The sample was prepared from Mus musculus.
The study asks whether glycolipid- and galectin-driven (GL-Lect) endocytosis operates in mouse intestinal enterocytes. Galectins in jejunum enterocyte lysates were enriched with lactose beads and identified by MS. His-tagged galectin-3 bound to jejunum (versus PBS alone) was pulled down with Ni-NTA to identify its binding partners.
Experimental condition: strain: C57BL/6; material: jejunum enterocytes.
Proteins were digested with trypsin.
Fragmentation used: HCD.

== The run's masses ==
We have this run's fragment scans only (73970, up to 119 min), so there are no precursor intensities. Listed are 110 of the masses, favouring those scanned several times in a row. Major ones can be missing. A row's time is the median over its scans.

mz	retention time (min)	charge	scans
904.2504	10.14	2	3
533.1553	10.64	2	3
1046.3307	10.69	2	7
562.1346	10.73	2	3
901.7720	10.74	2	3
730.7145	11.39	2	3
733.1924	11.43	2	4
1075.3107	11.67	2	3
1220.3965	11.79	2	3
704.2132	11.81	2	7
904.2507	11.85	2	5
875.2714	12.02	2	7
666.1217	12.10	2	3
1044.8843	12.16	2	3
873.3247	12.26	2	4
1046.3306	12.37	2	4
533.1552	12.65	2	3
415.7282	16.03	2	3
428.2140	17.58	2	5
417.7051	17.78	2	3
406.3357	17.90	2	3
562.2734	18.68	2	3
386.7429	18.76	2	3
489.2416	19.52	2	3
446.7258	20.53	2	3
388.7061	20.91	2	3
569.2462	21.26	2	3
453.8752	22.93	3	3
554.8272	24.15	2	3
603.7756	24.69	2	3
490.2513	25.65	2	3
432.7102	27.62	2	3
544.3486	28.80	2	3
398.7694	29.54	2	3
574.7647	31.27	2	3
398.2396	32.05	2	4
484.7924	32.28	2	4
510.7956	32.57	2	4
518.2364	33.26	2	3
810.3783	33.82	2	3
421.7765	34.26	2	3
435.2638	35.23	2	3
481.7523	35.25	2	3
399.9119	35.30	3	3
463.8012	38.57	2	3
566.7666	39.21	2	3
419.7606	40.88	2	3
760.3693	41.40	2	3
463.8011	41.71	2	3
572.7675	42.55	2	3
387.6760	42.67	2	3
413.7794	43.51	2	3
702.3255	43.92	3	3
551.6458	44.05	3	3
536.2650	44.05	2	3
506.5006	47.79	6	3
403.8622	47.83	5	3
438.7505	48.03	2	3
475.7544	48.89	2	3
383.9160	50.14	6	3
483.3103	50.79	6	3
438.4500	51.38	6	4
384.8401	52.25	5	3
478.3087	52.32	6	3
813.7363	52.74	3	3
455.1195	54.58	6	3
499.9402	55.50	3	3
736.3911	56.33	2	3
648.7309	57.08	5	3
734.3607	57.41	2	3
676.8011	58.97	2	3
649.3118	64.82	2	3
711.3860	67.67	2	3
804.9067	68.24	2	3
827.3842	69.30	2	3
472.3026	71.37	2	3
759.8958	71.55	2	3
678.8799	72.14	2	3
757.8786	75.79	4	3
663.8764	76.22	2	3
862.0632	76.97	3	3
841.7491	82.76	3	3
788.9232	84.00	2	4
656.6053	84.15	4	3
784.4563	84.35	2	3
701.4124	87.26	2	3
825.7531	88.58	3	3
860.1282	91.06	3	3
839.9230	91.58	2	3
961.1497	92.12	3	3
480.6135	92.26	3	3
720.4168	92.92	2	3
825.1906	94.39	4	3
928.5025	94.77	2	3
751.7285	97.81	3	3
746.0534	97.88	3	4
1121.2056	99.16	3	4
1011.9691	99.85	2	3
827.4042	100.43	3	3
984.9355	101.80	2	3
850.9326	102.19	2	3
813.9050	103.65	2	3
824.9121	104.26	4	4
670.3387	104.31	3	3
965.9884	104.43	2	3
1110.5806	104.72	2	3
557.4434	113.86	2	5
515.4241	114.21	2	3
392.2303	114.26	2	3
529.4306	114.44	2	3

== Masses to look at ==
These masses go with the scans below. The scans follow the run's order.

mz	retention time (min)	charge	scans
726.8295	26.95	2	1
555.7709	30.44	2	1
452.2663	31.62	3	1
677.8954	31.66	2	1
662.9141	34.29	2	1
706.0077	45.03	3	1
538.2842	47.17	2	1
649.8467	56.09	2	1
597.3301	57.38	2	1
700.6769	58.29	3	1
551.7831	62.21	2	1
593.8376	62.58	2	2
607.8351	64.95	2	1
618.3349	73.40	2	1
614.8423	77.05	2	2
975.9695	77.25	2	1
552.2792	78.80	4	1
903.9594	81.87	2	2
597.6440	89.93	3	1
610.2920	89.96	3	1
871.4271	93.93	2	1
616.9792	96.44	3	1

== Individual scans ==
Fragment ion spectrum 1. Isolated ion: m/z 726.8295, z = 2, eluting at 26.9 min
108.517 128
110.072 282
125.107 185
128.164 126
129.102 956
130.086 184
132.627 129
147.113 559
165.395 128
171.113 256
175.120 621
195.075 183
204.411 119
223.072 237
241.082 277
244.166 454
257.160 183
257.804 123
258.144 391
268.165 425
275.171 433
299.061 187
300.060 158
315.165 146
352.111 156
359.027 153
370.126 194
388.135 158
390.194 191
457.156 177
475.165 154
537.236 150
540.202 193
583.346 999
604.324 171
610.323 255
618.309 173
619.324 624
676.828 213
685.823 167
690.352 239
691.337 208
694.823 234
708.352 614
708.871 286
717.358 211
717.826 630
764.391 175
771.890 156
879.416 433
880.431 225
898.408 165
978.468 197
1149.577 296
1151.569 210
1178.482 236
Putative peptide: (+42.01)-ESESVDKVM(+15.99)DQK, moderate, 75% / another sequence or form, very weak, 25%
Assigned peaks:
m/z 129.10: y1-18
m/z 130.09: y1-17
m/z 147.11: y1
m/z 241.08: b2-18
m/z 257.16: y2-18
m/z 258.14: y2-17
m/z 275.17: y2
m/z 370.13: b3-18
m/z 388.14: b3
m/z 390.19: y3
m/z 457.16: b4-18
m/z 475.17: b4
m/z 537.24: y4
m/z 694.82: precursor-64^2
m/z 717.83: precursor-18^2
m/z 764.39: y6
m/z 879.42: y7
m/z 898.41: b8-18
m/z 978.47: y8
m/z 1178.48: b10

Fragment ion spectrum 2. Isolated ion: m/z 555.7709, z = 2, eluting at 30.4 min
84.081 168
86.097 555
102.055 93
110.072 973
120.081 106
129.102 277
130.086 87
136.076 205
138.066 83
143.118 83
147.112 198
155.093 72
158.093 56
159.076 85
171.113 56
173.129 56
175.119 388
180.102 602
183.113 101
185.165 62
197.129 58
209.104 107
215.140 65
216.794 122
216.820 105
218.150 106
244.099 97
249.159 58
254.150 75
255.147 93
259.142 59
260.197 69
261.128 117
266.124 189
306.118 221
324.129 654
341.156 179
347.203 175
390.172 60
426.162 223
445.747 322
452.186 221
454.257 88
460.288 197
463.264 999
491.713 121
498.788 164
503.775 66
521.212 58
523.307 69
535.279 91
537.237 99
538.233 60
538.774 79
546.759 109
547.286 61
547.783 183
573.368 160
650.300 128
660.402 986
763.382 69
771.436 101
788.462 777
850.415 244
Putative peptide: IM(+15.99)SIDTSEAK, strong, 90%
Assigned peaks:
m/z 84.08: imm K-17
m/z 86.10: imm L/I
m/z 102.06: imm E
m/z 129.10: y1-18
m/z 130.09: y1-17
m/z 147.11: y1
m/z 197.13: b2-64
m/z 218.15: y2
m/z 261.13: b2
m/z 535.28: y5
m/z 546.76: precursor-18^2
m/z 650.30: y6
m/z 763.38: y7
m/z 850.42: y8
Probable co-eluting peptide: DAHQSLLATR/2 at m/z 556.30, with y1 175.12, b3 324.13, y3 347.20, b4 452.19, y4 460.29, y5 573.37, y6 660.40, y7 788.46

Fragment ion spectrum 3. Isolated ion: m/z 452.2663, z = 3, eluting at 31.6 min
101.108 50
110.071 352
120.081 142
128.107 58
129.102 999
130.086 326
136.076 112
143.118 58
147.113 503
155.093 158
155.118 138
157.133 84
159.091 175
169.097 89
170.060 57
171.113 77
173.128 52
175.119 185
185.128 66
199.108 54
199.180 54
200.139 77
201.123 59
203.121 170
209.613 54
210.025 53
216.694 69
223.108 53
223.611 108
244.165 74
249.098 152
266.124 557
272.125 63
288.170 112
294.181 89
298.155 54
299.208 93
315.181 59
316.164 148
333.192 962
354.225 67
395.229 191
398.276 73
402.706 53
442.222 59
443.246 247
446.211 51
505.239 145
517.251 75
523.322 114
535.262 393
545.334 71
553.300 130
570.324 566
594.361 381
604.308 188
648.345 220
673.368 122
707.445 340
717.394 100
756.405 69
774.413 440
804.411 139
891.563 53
Putative peptide: HQPTAIIAKTFK, very strong, 99%
Assigned peaks:
m/z 101.11: imm K
m/z 110.07: imm H
m/z 120.08: imm F
m/z 129.10: y1-18
m/z 130.09: y1-17
m/z 147.11: y1
m/z 223.61: b4-18^2
m/z 249.10: b2-17
m/z 266.12: b2
m/z 294.18: y2
m/z 316.16: b6-17^2
m/z 354.23: y6^2
m/z 395.23: y3
m/z 446.21: b4-18
m/z 517.25: b5-18
m/z 523.32: y4
m/z 535.26: b5
m/z 545.33: y10^2
m/z 594.36: y5
m/z 648.35: b6
m/z 707.45: y6
m/z 891.56: y8

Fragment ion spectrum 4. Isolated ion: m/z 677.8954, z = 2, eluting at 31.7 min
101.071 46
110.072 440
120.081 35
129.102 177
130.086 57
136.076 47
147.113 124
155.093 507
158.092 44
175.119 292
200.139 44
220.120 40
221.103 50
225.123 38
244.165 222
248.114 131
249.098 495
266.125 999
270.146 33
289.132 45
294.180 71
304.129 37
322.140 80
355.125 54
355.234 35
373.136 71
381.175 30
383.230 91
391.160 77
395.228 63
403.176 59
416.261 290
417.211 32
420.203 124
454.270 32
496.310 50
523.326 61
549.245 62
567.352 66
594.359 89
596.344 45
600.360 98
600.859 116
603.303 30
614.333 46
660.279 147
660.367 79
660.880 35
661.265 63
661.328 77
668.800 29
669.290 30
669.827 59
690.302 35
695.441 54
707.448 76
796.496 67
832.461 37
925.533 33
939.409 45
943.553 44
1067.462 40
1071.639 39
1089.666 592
The same neutral mass as scan 3, at another charge and at about the same time. Recurring here: that scan's b2, y1, y2, y3, y4, y5 and y6.
Putative peptide: HQPTAIIAKTFK, very strong, 99%
Assigned peaks:
m/z 101.07: imm Q
m/z 110.07: imm H
m/z 120.08: imm F
m/z 129.10: y1-18
m/z 130.09: y1-17
m/z 147.11: y1
m/z 200.14: int. AK
m/z 248.11: b2-18
m/z 249.10: b2-17
m/z 266.13: b2
m/z 270.15: int. PTA
m/z 294.18: y2
m/z 383.23: int. PTAI
m/z 395.23: y3
m/z 496.31: int. PTAII
m/z 523.33: y4
m/z 567.35: int. PTAIIA
m/z 594.36: y5
m/z 600.36: y11-18^2
m/z 600.86: y11-17^2
m/z 707.45: y6
m/z 832.46: b8
m/z 1071.64: y10-18
m/z 1089.67: y10

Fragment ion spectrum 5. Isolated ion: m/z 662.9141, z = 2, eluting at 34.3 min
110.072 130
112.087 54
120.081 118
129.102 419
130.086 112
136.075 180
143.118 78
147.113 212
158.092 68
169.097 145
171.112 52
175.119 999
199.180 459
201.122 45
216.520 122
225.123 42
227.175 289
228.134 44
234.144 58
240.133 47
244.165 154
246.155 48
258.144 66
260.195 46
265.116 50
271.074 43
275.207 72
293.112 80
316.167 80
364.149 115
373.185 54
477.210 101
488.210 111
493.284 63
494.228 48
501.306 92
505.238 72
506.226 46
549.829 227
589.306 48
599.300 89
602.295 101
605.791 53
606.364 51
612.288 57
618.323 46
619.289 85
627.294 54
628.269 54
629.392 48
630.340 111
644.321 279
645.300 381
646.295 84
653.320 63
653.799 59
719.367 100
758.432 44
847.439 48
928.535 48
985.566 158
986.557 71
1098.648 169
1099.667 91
Putative peptide: LILGGLEKPEKK, very strong, 99%
Assigned peaks:
m/z 129.10: y1-18
m/z 130.09: y1-17
m/z 147.11: y1
m/z 199.18: a2
m/z 227.18: b2
m/z 228.13: int. LGG
m/z 275.21: y2
m/z 493.28: y9^2
m/z 501.31: y4
m/z 549.83: y10^2
m/z 606.36: y11^2
m/z 629.39: y5
m/z 758.43: y6
m/z 928.54: y8
m/z 985.57: y9
m/z 1098.65: y10

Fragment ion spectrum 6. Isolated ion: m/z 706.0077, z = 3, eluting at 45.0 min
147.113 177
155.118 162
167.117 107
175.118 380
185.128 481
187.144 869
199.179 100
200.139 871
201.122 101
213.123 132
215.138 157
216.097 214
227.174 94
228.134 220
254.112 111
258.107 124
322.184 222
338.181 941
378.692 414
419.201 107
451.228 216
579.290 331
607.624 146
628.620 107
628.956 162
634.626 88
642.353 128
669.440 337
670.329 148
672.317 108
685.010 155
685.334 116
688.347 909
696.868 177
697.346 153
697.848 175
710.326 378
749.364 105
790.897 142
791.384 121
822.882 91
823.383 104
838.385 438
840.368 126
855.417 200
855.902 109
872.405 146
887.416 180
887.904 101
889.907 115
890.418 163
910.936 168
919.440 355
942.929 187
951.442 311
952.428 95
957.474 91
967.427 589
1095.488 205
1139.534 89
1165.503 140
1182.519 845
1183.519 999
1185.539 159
Putative peptide: TIQEM(+15.99)QQKLEDFRDYR, very strong, 99%
Assigned peaks:
m/z 175.12: y1
m/z 187.14: a2
m/z 215.14: b2
m/z 338.18: y2
m/z 378.69: y5^2
m/z 419.20: int. DFR
m/z 634.63: y14^3
m/z 672.32: b11-17^2
m/z 685.33: y10^2
m/z 749.36: y11^2
m/z 790.90: y12-64^2
m/z 822.88: y12^2
m/z 823.38: y12^2 isotope
m/z 855.42: y13-64^2
m/z 887.42: y13^2
m/z 889.91: b14^2
m/z 919.44: y14-64^2
m/z 942.93: y14-17^2
m/z 951.44: y14^2

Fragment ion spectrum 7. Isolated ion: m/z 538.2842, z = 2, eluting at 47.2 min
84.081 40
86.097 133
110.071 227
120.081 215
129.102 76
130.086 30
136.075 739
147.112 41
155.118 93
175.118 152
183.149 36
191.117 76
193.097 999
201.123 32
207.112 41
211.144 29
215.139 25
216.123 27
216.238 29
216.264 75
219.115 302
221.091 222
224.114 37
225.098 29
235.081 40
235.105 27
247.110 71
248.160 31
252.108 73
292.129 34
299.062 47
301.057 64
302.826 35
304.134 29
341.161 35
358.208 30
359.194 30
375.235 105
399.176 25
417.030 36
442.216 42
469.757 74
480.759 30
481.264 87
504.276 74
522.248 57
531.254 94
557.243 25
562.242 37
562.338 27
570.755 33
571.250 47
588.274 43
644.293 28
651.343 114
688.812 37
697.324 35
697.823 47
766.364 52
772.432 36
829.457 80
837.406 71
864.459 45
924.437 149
Putative peptide: M(+15.99)VGPWIQTK, weak, 50% / another sequence or form, weak, 50%
Assigned peaks:
m/z 84.08: imm K-17
m/z 86.10: imm L/I
m/z 129.10: y1-18
m/z 130.09: y1-17
m/z 147.11: y1
m/z 219.12: a2
m/z 247.11: b2
m/z 248.16: y2
m/z 304.13: b3
m/z 358.21: y3-18
m/z 359.19: y3-17
m/z 772.43: y6
m/z 829.46: y7

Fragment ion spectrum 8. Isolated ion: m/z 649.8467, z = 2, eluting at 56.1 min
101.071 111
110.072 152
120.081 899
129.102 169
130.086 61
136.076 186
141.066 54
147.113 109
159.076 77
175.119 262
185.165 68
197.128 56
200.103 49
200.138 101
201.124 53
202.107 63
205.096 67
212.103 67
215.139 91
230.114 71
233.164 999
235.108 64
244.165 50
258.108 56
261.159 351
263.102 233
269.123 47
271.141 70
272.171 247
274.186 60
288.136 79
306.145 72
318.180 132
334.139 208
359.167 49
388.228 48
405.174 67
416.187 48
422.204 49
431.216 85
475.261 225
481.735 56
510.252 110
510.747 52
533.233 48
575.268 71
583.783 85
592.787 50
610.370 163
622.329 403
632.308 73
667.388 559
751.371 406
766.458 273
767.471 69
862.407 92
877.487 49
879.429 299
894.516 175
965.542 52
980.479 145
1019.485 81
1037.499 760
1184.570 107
Putative peptide: FDAAQVGPQIPR, very strong, 99%
Assigned peaks:
m/z 101.07: imm Q
m/z 120.08: imm F
m/z 175.12: y1
m/z 235.11: a2
m/z 258.11: int. DAA
m/z 263.10: b2
m/z 271.14: int. AAQ
m/z 272.17: y2
m/z 306.15: a3
m/z 334.14: b3
m/z 405.17: b4
m/z 533.23: b5
m/z 610.37: y5
m/z 632.31: b6
m/z 667.39: y6
m/z 766.46: y7
m/z 877.49: y8-17
m/z 894.52: y8
m/z 965.54: y9
Probable co-eluting peptide: IFGTQEFSNVR/2 at m/z 649.33, with b2 261.16, y2 274.19, b3 318.18, y3 388.23, y4 475.26, y5 622.33, y6 751.37, y7 879.43, y8 980.48, y9 1037.50, y10 1184.57

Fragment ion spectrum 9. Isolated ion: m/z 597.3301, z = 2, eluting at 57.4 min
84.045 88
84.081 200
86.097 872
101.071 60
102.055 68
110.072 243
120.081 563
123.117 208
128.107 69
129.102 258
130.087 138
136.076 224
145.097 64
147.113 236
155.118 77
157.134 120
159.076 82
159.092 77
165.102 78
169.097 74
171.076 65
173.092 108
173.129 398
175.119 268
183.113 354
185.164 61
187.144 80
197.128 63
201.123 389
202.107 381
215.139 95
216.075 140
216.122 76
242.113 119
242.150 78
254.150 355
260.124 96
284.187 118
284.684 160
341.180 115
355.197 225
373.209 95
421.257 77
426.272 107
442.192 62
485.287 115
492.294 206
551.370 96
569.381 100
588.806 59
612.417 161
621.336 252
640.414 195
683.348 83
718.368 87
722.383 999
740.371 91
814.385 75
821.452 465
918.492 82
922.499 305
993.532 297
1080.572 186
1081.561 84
Putative peptide: LSATVTEAFVR, very strong, 99%
Assigned peaks:
m/z 84.05: imm E-18
m/z 86.10: imm L/I
m/z 102.06: imm E
m/z 120.08: imm F
m/z 145.10: int. AT-28
m/z 159.08: int. SA
m/z 173.09: int. AT
m/z 173.13: a2
m/z 175.12: y1
m/z 183.11: b2-18
m/z 201.12: b2
m/z 242.11: int. SAT-18
m/z 254.15: b3-18
m/z 260.12: int. SAT
m/z 355.20: b4-18
m/z 373.21: b4
m/z 421.26: y3
m/z 492.29: y4
m/z 621.34: y5
m/z 722.38: y6
m/z 821.45: y7
m/z 922.50: y8
m/z 993.53: y9
m/z 1080.57: y10

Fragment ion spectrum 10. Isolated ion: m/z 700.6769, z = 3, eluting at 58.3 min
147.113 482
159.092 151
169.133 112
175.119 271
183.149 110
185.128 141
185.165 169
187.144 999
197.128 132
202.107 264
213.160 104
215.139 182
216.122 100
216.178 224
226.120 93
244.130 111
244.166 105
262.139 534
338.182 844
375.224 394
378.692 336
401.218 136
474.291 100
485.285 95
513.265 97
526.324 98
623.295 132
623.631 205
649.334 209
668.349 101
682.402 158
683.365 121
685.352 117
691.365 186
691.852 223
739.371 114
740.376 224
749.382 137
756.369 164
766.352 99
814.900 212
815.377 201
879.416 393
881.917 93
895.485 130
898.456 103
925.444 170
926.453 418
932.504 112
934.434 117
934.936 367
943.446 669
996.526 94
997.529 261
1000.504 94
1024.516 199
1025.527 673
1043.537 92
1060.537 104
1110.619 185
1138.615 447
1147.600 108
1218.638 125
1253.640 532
Against scan 6, the neutral mass is about 15.99 Da lighter. Shared peaks include that scan's b2, y1, y2 and y5^2. Moved by the same mass, divided by the ion's charge: that scan's b14^2 to 881.92, y12^2 to 814.90, y13^2 to 879.42, y14^2 to 943.45.
Putative peptide: TIQEMQQKLEDFRDYR, very strong, 99%
Assigned peaks:
m/z 175.12: y1
m/z 187.14: a2
m/z 197.13: b2-18
m/z 215.14: b2
m/z 338.18: y2
m/z 378.69: y5^2
m/z 685.35: y10^2
m/z 740.38: y11-18^2
m/z 749.38: y11^2
m/z 814.90: y12^2
m/z 879.42: y13^2
m/z 881.92: b14^2
m/z 934.43: y14-18^2
m/z 934.94: y14-17^2
m/z 943.45: y14^2

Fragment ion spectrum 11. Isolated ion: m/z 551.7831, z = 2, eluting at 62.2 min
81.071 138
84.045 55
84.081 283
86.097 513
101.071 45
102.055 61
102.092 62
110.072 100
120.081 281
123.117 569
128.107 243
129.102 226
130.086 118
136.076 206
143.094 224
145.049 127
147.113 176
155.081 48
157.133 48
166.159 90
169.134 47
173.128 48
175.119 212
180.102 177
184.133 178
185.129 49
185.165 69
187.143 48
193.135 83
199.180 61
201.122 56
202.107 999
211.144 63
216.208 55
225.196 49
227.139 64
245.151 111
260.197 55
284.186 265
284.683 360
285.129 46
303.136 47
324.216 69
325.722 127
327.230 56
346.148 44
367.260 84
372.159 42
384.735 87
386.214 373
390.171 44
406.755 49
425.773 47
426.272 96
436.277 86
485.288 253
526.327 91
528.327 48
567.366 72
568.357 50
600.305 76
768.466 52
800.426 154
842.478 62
Putative peptide: (+42.01)-IM(+15.99)SIVDPNR, weak, 45% / another sequence or form, weak, 55%
Assigned peaks:
m/z 86.10: imm L/I
m/z 128.11: a1
m/z 175.12: y1
m/z 285.13: b2-18
m/z 303.14: b2
m/z 372.16: b3-18
m/z 386.21: y3
m/z 390.17: b3
m/z 600.31: y5
m/z 800.43: y7

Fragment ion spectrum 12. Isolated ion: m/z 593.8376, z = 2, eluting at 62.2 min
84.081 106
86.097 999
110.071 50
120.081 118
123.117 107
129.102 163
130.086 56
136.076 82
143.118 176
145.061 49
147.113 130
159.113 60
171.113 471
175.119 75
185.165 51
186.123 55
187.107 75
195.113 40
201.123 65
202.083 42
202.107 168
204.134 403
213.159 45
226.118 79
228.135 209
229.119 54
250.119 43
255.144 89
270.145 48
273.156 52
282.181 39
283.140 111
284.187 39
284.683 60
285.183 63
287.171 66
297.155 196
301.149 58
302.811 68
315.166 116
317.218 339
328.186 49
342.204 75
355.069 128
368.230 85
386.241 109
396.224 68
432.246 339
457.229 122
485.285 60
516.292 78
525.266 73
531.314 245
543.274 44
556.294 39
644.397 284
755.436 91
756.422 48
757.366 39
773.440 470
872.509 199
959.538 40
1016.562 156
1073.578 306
Putative peptide: LGGSVELVDIGK, very strong, 99%
Assigned peaks:
m/z 84.08: imm K-17
m/z 86.10: imm L/I
m/z 129.10: y1-18
m/z 130.09: y1-17
m/z 143.12: a2
m/z 145.06: int. GS
m/z 147.11: y1
m/z 171.11: b2
m/z 185.17: int. LV-28
m/z 186.12: y2-18
m/z 187.11: y2-17
m/z 201.12: int. VE-28
m/z 202.08: int. GGS
m/z 204.13: y2
m/z 213.16: int. LV
m/z 228.14: b3
m/z 229.12: int. VE
m/z 287.17: a4
m/z 297.16: b4-18
m/z 301.15: int. GGSV
m/z 315.17: b4
m/z 317.22: y3
m/z 328.19: int. LVD
m/z 342.20: int. VEL
m/z 396.22: b5-18
m/z 432.25: y4
m/z 457.23: int. ELVD
m/z 525.27: b6-18
m/z 531.31: y5
m/z 543.27: b6
m/z 644.40: y6
m/z 755.44: b8
m/z 756.42: y7-17
m/z 773.44: y7
m/z 872.51: y8
m/z 959.54: y9
m/z 1016.56: y10
m/z 1073.58: y11

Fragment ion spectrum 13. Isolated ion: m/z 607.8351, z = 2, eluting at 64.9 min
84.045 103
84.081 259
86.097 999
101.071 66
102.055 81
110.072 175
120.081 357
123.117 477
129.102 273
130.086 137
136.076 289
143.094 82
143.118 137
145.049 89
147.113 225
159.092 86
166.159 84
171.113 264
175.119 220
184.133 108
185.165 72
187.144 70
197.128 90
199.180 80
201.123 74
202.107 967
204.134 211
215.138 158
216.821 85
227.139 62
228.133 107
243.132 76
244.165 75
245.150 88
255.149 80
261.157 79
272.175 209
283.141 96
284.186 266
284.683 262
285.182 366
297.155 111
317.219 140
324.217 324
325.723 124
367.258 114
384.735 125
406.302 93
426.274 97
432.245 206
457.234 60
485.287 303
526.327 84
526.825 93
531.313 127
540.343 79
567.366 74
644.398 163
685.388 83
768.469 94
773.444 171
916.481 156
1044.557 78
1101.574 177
Against scan 12, this peptide measures about 28.00 Da heavier. The peaks in common include that scan's b3, y1, y2, y3, y4, y5, y6 and y7. Shifted by that mass: scan 12's y10 to 1044.56, y11 to 1101.57.
Putative peptide: LGGS(+27.99)VELVDIGK, moderate, 70% / another sequence or form, very weak, 30%
Assigned peaks:
m/z 84.05: imm E-18
m/z 84.08: imm K-17
m/z 86.10: imm L/I
m/z 102.06: imm E
m/z 129.10: y1-18
m/z 130.09: y1-17
m/z 143.12: a2
m/z 147.11: y1
m/z 171.11: b2
m/z 204.13: y2
m/z 228.13: b3
m/z 317.22: y3
m/z 432.25: y4
m/z 531.31: y5
m/z 644.40: y6
m/z 773.44: y7
m/z 1044.56: y10
m/z 1101.57: y11

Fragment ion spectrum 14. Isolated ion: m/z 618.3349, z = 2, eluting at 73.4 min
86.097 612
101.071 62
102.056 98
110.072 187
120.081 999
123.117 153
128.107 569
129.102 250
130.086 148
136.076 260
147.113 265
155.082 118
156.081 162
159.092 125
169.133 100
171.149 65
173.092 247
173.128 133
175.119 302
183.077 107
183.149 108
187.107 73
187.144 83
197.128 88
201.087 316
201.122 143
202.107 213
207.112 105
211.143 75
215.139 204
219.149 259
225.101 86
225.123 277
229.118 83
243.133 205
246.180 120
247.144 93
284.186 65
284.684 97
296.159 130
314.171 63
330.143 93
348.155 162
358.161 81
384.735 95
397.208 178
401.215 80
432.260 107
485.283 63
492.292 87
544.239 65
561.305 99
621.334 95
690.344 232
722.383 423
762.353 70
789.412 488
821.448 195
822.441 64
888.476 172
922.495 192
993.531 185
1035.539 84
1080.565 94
Compared with scan 9, the neutral mass is about 42.01 Da heavier. The peaks in common include scan 9's y1, y4, y5, y6, y7, y8, y9 and y10. Shifted by that mass: that scan's b2 to 243.13.
Putative peptide: (+42.01)-LSATVTEAFVR, moderate, 80% / another sequence or form, very weak, 20%
Assigned peaks:
m/z 86.10: imm L/I
m/z 102.06: imm E
m/z 120.08: imm F
m/z 128.11: a1
m/z 155.08: int. AT-18
m/z 173.09: int. AT
m/z 173.13: int. TV-28
m/z 175.12: y1
m/z 183.08: int. EA-18
m/z 201.09: int. EA
m/z 201.12: int. TV
m/z 215.14: a2
m/z 219.15: int. FV-28
m/z 225.12: b2-18
m/z 243.13: b2
m/z 247.14: int. FV
m/z 296.16: b3-18
m/z 314.17: b3
m/z 330.14: int. EAF-18
m/z 348.16: int. EAF
m/z 397.21: b4-18
m/z 492.29: y4
m/z 621.33: y5
m/z 722.38: y6
m/z 821.45: y7
m/z 922.50: y8
m/z 993.53: y9
m/z 1080.57: y10

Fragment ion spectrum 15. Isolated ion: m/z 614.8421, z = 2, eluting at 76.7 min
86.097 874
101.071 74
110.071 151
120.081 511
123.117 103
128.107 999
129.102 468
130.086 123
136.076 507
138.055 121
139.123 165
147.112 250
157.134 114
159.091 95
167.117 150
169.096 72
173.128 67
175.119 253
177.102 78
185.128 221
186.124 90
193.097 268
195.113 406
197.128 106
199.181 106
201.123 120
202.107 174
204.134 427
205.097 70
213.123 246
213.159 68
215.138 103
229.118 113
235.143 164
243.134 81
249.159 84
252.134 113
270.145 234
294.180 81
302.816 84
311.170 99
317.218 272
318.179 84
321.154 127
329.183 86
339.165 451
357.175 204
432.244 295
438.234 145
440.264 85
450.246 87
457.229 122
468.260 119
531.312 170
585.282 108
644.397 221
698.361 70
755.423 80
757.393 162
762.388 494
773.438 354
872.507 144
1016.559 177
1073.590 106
Compared with scan 12, the neutral mass is about 42.01 Da heavier. Shared peaks include that scan's y3, y4, y5, y6, y7, y8, y10 and y11. Moved by the same mass: scan 12's b2 to 213.12, b3 to 270.15, b4 to 357.18, b6 to 585.28.
Putative peptide: (+42.01)-LGGSVELVDIGK, strong, 90%
Assigned peaks:
m/z 86.10: imm L/I
m/z 128.11: a1
m/z 129.10: y1-18
m/z 130.09: y1-17
m/z 147.11: y1
m/z 185.13: a2
m/z 186.12: y2-18
m/z 195.11: b2-18
m/z 201.12: int. VE-28
m/z 204.13: y2
m/z 213.12: b2
m/z 213.16: int. LV
m/z 215.14: int. EL-28
m/z 229.12: int. VE
m/z 243.13: int. EL
m/z 252.13: b3-18
m/z 270.15: b3
m/z 317.22: y3
m/z 329.18: a4
m/z 339.17: b4-18
m/z 357.18: b4
m/z 432.24: y4
m/z 438.23: b5-18
m/z 457.23: int. ELVD
m/z 531.31: y5
m/z 585.28: b6
m/z 644.40: y6
m/z 755.42: y7-18
m/z 773.44: y7
m/z 872.51: y8
m/z 1016.56: y10
m/z 1073.59: y11

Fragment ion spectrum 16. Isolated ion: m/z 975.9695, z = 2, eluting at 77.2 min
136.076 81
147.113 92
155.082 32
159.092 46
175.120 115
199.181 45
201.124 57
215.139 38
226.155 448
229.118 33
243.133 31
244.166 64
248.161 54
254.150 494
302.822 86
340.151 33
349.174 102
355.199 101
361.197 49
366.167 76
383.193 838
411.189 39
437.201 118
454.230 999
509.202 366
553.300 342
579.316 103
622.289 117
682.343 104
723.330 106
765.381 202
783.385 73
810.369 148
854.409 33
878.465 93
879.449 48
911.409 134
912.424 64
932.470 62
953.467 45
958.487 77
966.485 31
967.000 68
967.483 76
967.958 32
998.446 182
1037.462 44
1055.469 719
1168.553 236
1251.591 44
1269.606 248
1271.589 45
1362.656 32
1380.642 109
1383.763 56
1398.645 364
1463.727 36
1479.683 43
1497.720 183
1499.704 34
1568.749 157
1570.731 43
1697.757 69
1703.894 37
Putative peptide: (+26.02)-NLEAVETLGSTSTIC(+57.02)SDK, strong, 85% / another sequence or form, very weak, 15%
Assigned peaks:
m/z 147.11: y1
m/z 201.12: int. VE-28
m/z 215.14: int. TL
m/z 226.16: a2
m/z 229.12: int. VE
m/z 243.13: int. LE
m/z 254.15: b2
m/z 349.17: y3
m/z 355.20: a3
m/z 366.17: b3-17
m/z 383.19: b3
m/z 437.20: b4-17
m/z 454.23: b4
m/z 509.20: y4
m/z 553.30: b5
m/z 622.29: y5
m/z 682.34: b6
m/z 723.33: y6
m/z 765.38: b7-18
m/z 783.39: b7
m/z 810.37: y7
m/z 878.47: b8-18
m/z 879.45: b8-17
m/z 911.41: y8
m/z 998.45: y9
m/z 1037.46: y10-18
m/z 1055.47: y10
m/z 1168.55: y11
m/z 1251.59: y12-18
m/z 1269.61: y12
m/z 1380.64: y13-18
m/z 1398.65: y13
m/z 1497.72: y14
m/z 1568.75: y15

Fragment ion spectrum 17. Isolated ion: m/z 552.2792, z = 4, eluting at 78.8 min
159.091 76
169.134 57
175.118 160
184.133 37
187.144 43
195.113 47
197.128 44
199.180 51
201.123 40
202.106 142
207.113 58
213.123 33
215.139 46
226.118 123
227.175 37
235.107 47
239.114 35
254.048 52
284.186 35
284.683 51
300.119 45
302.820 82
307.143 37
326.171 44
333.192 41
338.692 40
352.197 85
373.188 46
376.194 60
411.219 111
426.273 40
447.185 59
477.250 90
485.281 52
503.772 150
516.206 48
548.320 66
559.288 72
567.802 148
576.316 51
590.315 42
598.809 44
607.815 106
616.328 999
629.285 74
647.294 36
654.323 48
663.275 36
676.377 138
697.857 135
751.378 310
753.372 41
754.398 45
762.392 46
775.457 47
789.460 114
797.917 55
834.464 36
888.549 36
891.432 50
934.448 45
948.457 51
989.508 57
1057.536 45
Putative peptide: FSETFSLYPQFMFHLRR, very strong, 99%
Assigned peaks:
m/z 175.12: y1
m/z 201.12: int. SL
m/z 207.11: a2
m/z 226.12: int. PQ
m/z 235.11: b2
m/z 373.19: int. PQF
m/z 411.22: y9^3
m/z 447.19: b4-18
m/z 503.77: y7^2
m/z 559.29: y8-17^2
m/z 567.80: y8^2
m/z 607.82: y9-17^2
m/z 616.33: y9^2
m/z 697.86: y10^2
m/z 754.40: y11^2
m/z 797.92: y12^2
m/z 989.51: y7-17

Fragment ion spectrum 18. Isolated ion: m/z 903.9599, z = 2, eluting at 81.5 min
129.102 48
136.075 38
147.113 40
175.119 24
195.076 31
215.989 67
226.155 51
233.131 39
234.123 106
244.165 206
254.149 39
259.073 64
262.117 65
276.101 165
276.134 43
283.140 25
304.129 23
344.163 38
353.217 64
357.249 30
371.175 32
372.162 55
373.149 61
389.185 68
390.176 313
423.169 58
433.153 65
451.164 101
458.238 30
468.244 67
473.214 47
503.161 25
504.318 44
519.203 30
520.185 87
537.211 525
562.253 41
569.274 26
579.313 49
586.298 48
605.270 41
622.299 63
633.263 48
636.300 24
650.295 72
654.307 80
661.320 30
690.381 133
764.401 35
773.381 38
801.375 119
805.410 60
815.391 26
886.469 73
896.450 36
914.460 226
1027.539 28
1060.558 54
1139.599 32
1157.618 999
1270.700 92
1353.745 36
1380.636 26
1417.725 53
Putative peptide: NFQM(+15.99)IPGVVDGEFLPK, very strong, 99%
Assigned peaks:
m/z 129.10: y1-18
m/z 147.11: y1
m/z 226.16: y2-18
m/z 234.12: a2
m/z 244.17: y2
m/z 254.15: int. PGV
m/z 262.12: b2
m/z 276.10: int. QM(+15.99)
m/z 276.13: int. FQ
m/z 353.22: int. PGVV
m/z 357.25: y3
m/z 372.16: b3-18
m/z 373.15: b3-17
m/z 389.19: int. QM(+15.99)I
m/z 390.18: b3
m/z 423.17: int. FQM(+15.99)
m/z 468.24: int. PGVVD
m/z 473.21: b4-64
m/z 504.32: y4
m/z 519.20: b4-18
m/z 520.19: b4-17
m/z 537.21: b4
m/z 579.31: y11^2
m/z 586.30: b5-64
m/z 622.30: a5
m/z 633.26: b5-17
m/z 650.30: b5
m/z 690.38: y6
m/z 764.40: y14-18^2
m/z 805.41: y7
m/z 886.47: y8-18
m/z 1060.56: y10
m/z 1139.60: y11-18
m/z 1157.62: y11
m/z 1270.70: y12
m/z 1353.75: y13-64
m/z 1417.73: y13

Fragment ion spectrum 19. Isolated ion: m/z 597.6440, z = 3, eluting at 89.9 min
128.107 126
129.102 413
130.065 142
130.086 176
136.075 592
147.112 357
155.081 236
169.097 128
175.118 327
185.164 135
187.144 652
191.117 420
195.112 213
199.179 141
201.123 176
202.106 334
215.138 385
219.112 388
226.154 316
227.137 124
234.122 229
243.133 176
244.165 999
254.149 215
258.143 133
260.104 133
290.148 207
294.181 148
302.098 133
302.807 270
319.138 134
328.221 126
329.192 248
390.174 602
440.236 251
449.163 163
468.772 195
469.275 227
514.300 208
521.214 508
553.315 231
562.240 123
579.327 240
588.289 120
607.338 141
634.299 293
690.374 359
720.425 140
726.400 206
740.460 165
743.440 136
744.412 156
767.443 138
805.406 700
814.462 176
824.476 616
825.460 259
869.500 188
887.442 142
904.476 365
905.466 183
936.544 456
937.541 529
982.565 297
Compared with scan 18, the neutral mass is about 16.00 Da lighter. Shared peaks include that scan's b3, y1, y2, y6 and y7. Shifted by that mass: that scan's b4 to 521.21, b5 to 634.30.
Putative peptide: NFQMIPGVVDGEFLPK, very strong, 99%
Assigned peaks:
m/z 129.10: y1-18
m/z 130.09: y1-17
m/z 147.11: y1
m/z 226.15: y2-18
m/z 227.14: y2-17
m/z 234.12: a2
m/z 244.17: y2
m/z 254.15: int. PGV
m/z 302.10: int. DGE
m/z 390.17: b3
m/z 449.16: int. DGEF
m/z 521.21: b4
m/z 634.30: b5
m/z 690.37: y6
m/z 805.41: y7
m/z 887.44: b8
m/z 904.48: y8

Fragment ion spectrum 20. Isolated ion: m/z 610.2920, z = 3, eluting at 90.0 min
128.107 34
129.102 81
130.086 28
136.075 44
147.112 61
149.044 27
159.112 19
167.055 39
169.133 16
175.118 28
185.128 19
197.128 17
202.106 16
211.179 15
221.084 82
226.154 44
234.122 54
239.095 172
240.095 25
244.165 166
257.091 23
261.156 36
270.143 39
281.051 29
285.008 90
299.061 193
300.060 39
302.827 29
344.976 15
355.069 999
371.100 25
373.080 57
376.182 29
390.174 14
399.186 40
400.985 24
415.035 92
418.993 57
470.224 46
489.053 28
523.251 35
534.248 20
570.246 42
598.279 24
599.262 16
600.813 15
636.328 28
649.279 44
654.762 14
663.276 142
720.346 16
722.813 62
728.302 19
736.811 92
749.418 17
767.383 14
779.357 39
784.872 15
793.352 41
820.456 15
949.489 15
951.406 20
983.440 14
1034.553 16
Putative peptide: NFQMIPGVVDGEFLPK + a calcium ion in place of two protons (+37.947 Da) (site open), weak, 40% / another sequence or form, weak, 60%
Assigned peaks:
m/z 129.10: y1-18
m/z 130.09: y1-17
m/z 147.11: y1
m/z 226.15: y2-18
m/z 234.12: a2
m/z 244.17: y2
m/z 390.17: b3
m/z 523.25: y14^3
m/z 598.28: y11^2
m/z 720.35: y13^2

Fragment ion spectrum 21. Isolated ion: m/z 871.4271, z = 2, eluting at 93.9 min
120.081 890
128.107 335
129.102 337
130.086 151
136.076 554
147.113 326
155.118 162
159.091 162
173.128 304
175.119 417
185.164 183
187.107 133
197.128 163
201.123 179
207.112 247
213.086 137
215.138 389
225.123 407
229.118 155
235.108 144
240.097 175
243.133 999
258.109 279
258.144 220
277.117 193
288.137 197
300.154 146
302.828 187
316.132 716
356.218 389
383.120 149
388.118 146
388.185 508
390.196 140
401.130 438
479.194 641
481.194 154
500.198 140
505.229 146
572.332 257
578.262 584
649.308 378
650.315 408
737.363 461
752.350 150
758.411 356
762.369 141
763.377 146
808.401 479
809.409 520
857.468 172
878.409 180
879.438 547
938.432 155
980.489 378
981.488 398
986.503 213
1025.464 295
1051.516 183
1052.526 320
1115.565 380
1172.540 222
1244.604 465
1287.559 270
Putative peptide: IELVDFSWNTFADGK, very strong, 99%
Assigned peaks:
m/z 120.08: imm F
m/z 129.10: y1-18
m/z 130.09: y1-17
m/z 147.11: y1
m/z 159.09: imm W
m/z 187.11: y2-17
m/z 215.14: a2
m/z 225.12: b2-18
m/z 243.13: b2
m/z 356.22: b3
m/z 390.20: y4
m/z 578.26: y10-17^2
m/z 752.35: y7
m/z 938.43: y8
m/z 1025.46: y9
m/z 1172.54: y10
m/z 1287.56: y11

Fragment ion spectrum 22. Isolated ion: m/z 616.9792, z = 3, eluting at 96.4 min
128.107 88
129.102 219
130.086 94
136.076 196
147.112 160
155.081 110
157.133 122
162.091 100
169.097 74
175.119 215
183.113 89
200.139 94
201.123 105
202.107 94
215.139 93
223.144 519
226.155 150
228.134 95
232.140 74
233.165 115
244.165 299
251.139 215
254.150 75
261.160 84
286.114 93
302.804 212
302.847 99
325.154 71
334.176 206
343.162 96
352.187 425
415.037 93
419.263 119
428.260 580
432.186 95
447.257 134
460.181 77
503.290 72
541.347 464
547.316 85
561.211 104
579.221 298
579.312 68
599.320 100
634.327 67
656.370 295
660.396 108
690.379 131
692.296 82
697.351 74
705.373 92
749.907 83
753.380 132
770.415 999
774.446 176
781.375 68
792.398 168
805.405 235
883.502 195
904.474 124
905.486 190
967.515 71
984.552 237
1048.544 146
Compared with scan 18, this peptide measures about 42.01 Da heavier. Recurring here: scan 18's y1, y2, y6, y7 and y11^2. Shifted by that mass: that scan's b3 to 432.19, b4 to 579.22.
Putative peptide: (+42.01)-NFQM(+15.99)IPGVVDGEFLPK, strong, 85% / another sequence or form, very weak, 15%
Assigned peaks:
m/z 129.10: y1-18
m/z 130.09: y1-17
m/z 147.11: y1
m/z 226.16: y2-18
m/z 244.17: y2
m/z 286.11: b2-18
m/z 432.19: b3
m/z 561.21: b4-18
m/z 579.22: b4
m/z 579.31: y11^2
m/z 690.38: y6
m/z 805.41: y7
m/z 904.47: y8

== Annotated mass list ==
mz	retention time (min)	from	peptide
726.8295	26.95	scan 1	(+42.01)-ESESVDKVM(+15.99)DQK (uncertain)
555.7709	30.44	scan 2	IM(+15.99)SIDTSEAK
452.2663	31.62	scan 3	HQPTAIIAKTFK
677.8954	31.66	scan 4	HQPTAIIAKTFK
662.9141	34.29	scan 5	LILGGLEKPEKK
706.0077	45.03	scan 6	TIQEM(+15.99)QQKLEDFRDYR
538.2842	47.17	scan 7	M(+15.99)VGPWIQTK (uncertain)
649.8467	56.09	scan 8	FDAAQVGPQIPR
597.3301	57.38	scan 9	LSATVTEAFVR
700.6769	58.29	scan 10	TIQEMQQKLEDFRDYR
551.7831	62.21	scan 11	(+42.01)-IM(+15.99)SIVDPNR (only a guess)
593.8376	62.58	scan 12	LGGSVELVDIGK
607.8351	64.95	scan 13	LGGS(+27.99)VELVDIGK (uncertain)
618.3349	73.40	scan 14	(+42.01)-LSATVTEAFVR (uncertain)
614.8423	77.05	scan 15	(+42.01)-LGGSVELVDIGK
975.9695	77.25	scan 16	(+26.02)-NLEAVETLGSTSTIC(+57.02)SDK
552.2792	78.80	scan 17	FSETFSLYPQFMFHLRR
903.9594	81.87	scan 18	NFQM(+15.99)IPGVVDGEFLPK
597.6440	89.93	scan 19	NFQMIPGVVDGEFLPK
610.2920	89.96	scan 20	NFQMIPGVVDGEFLPK + a calcium ion in place of two protons (+37.947 Da) (site open) (only a guess)
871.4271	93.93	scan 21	IELVDFSWNTFADGK
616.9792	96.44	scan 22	(+42.01)-NFQM(+15.99)IPGVVDGEFLPK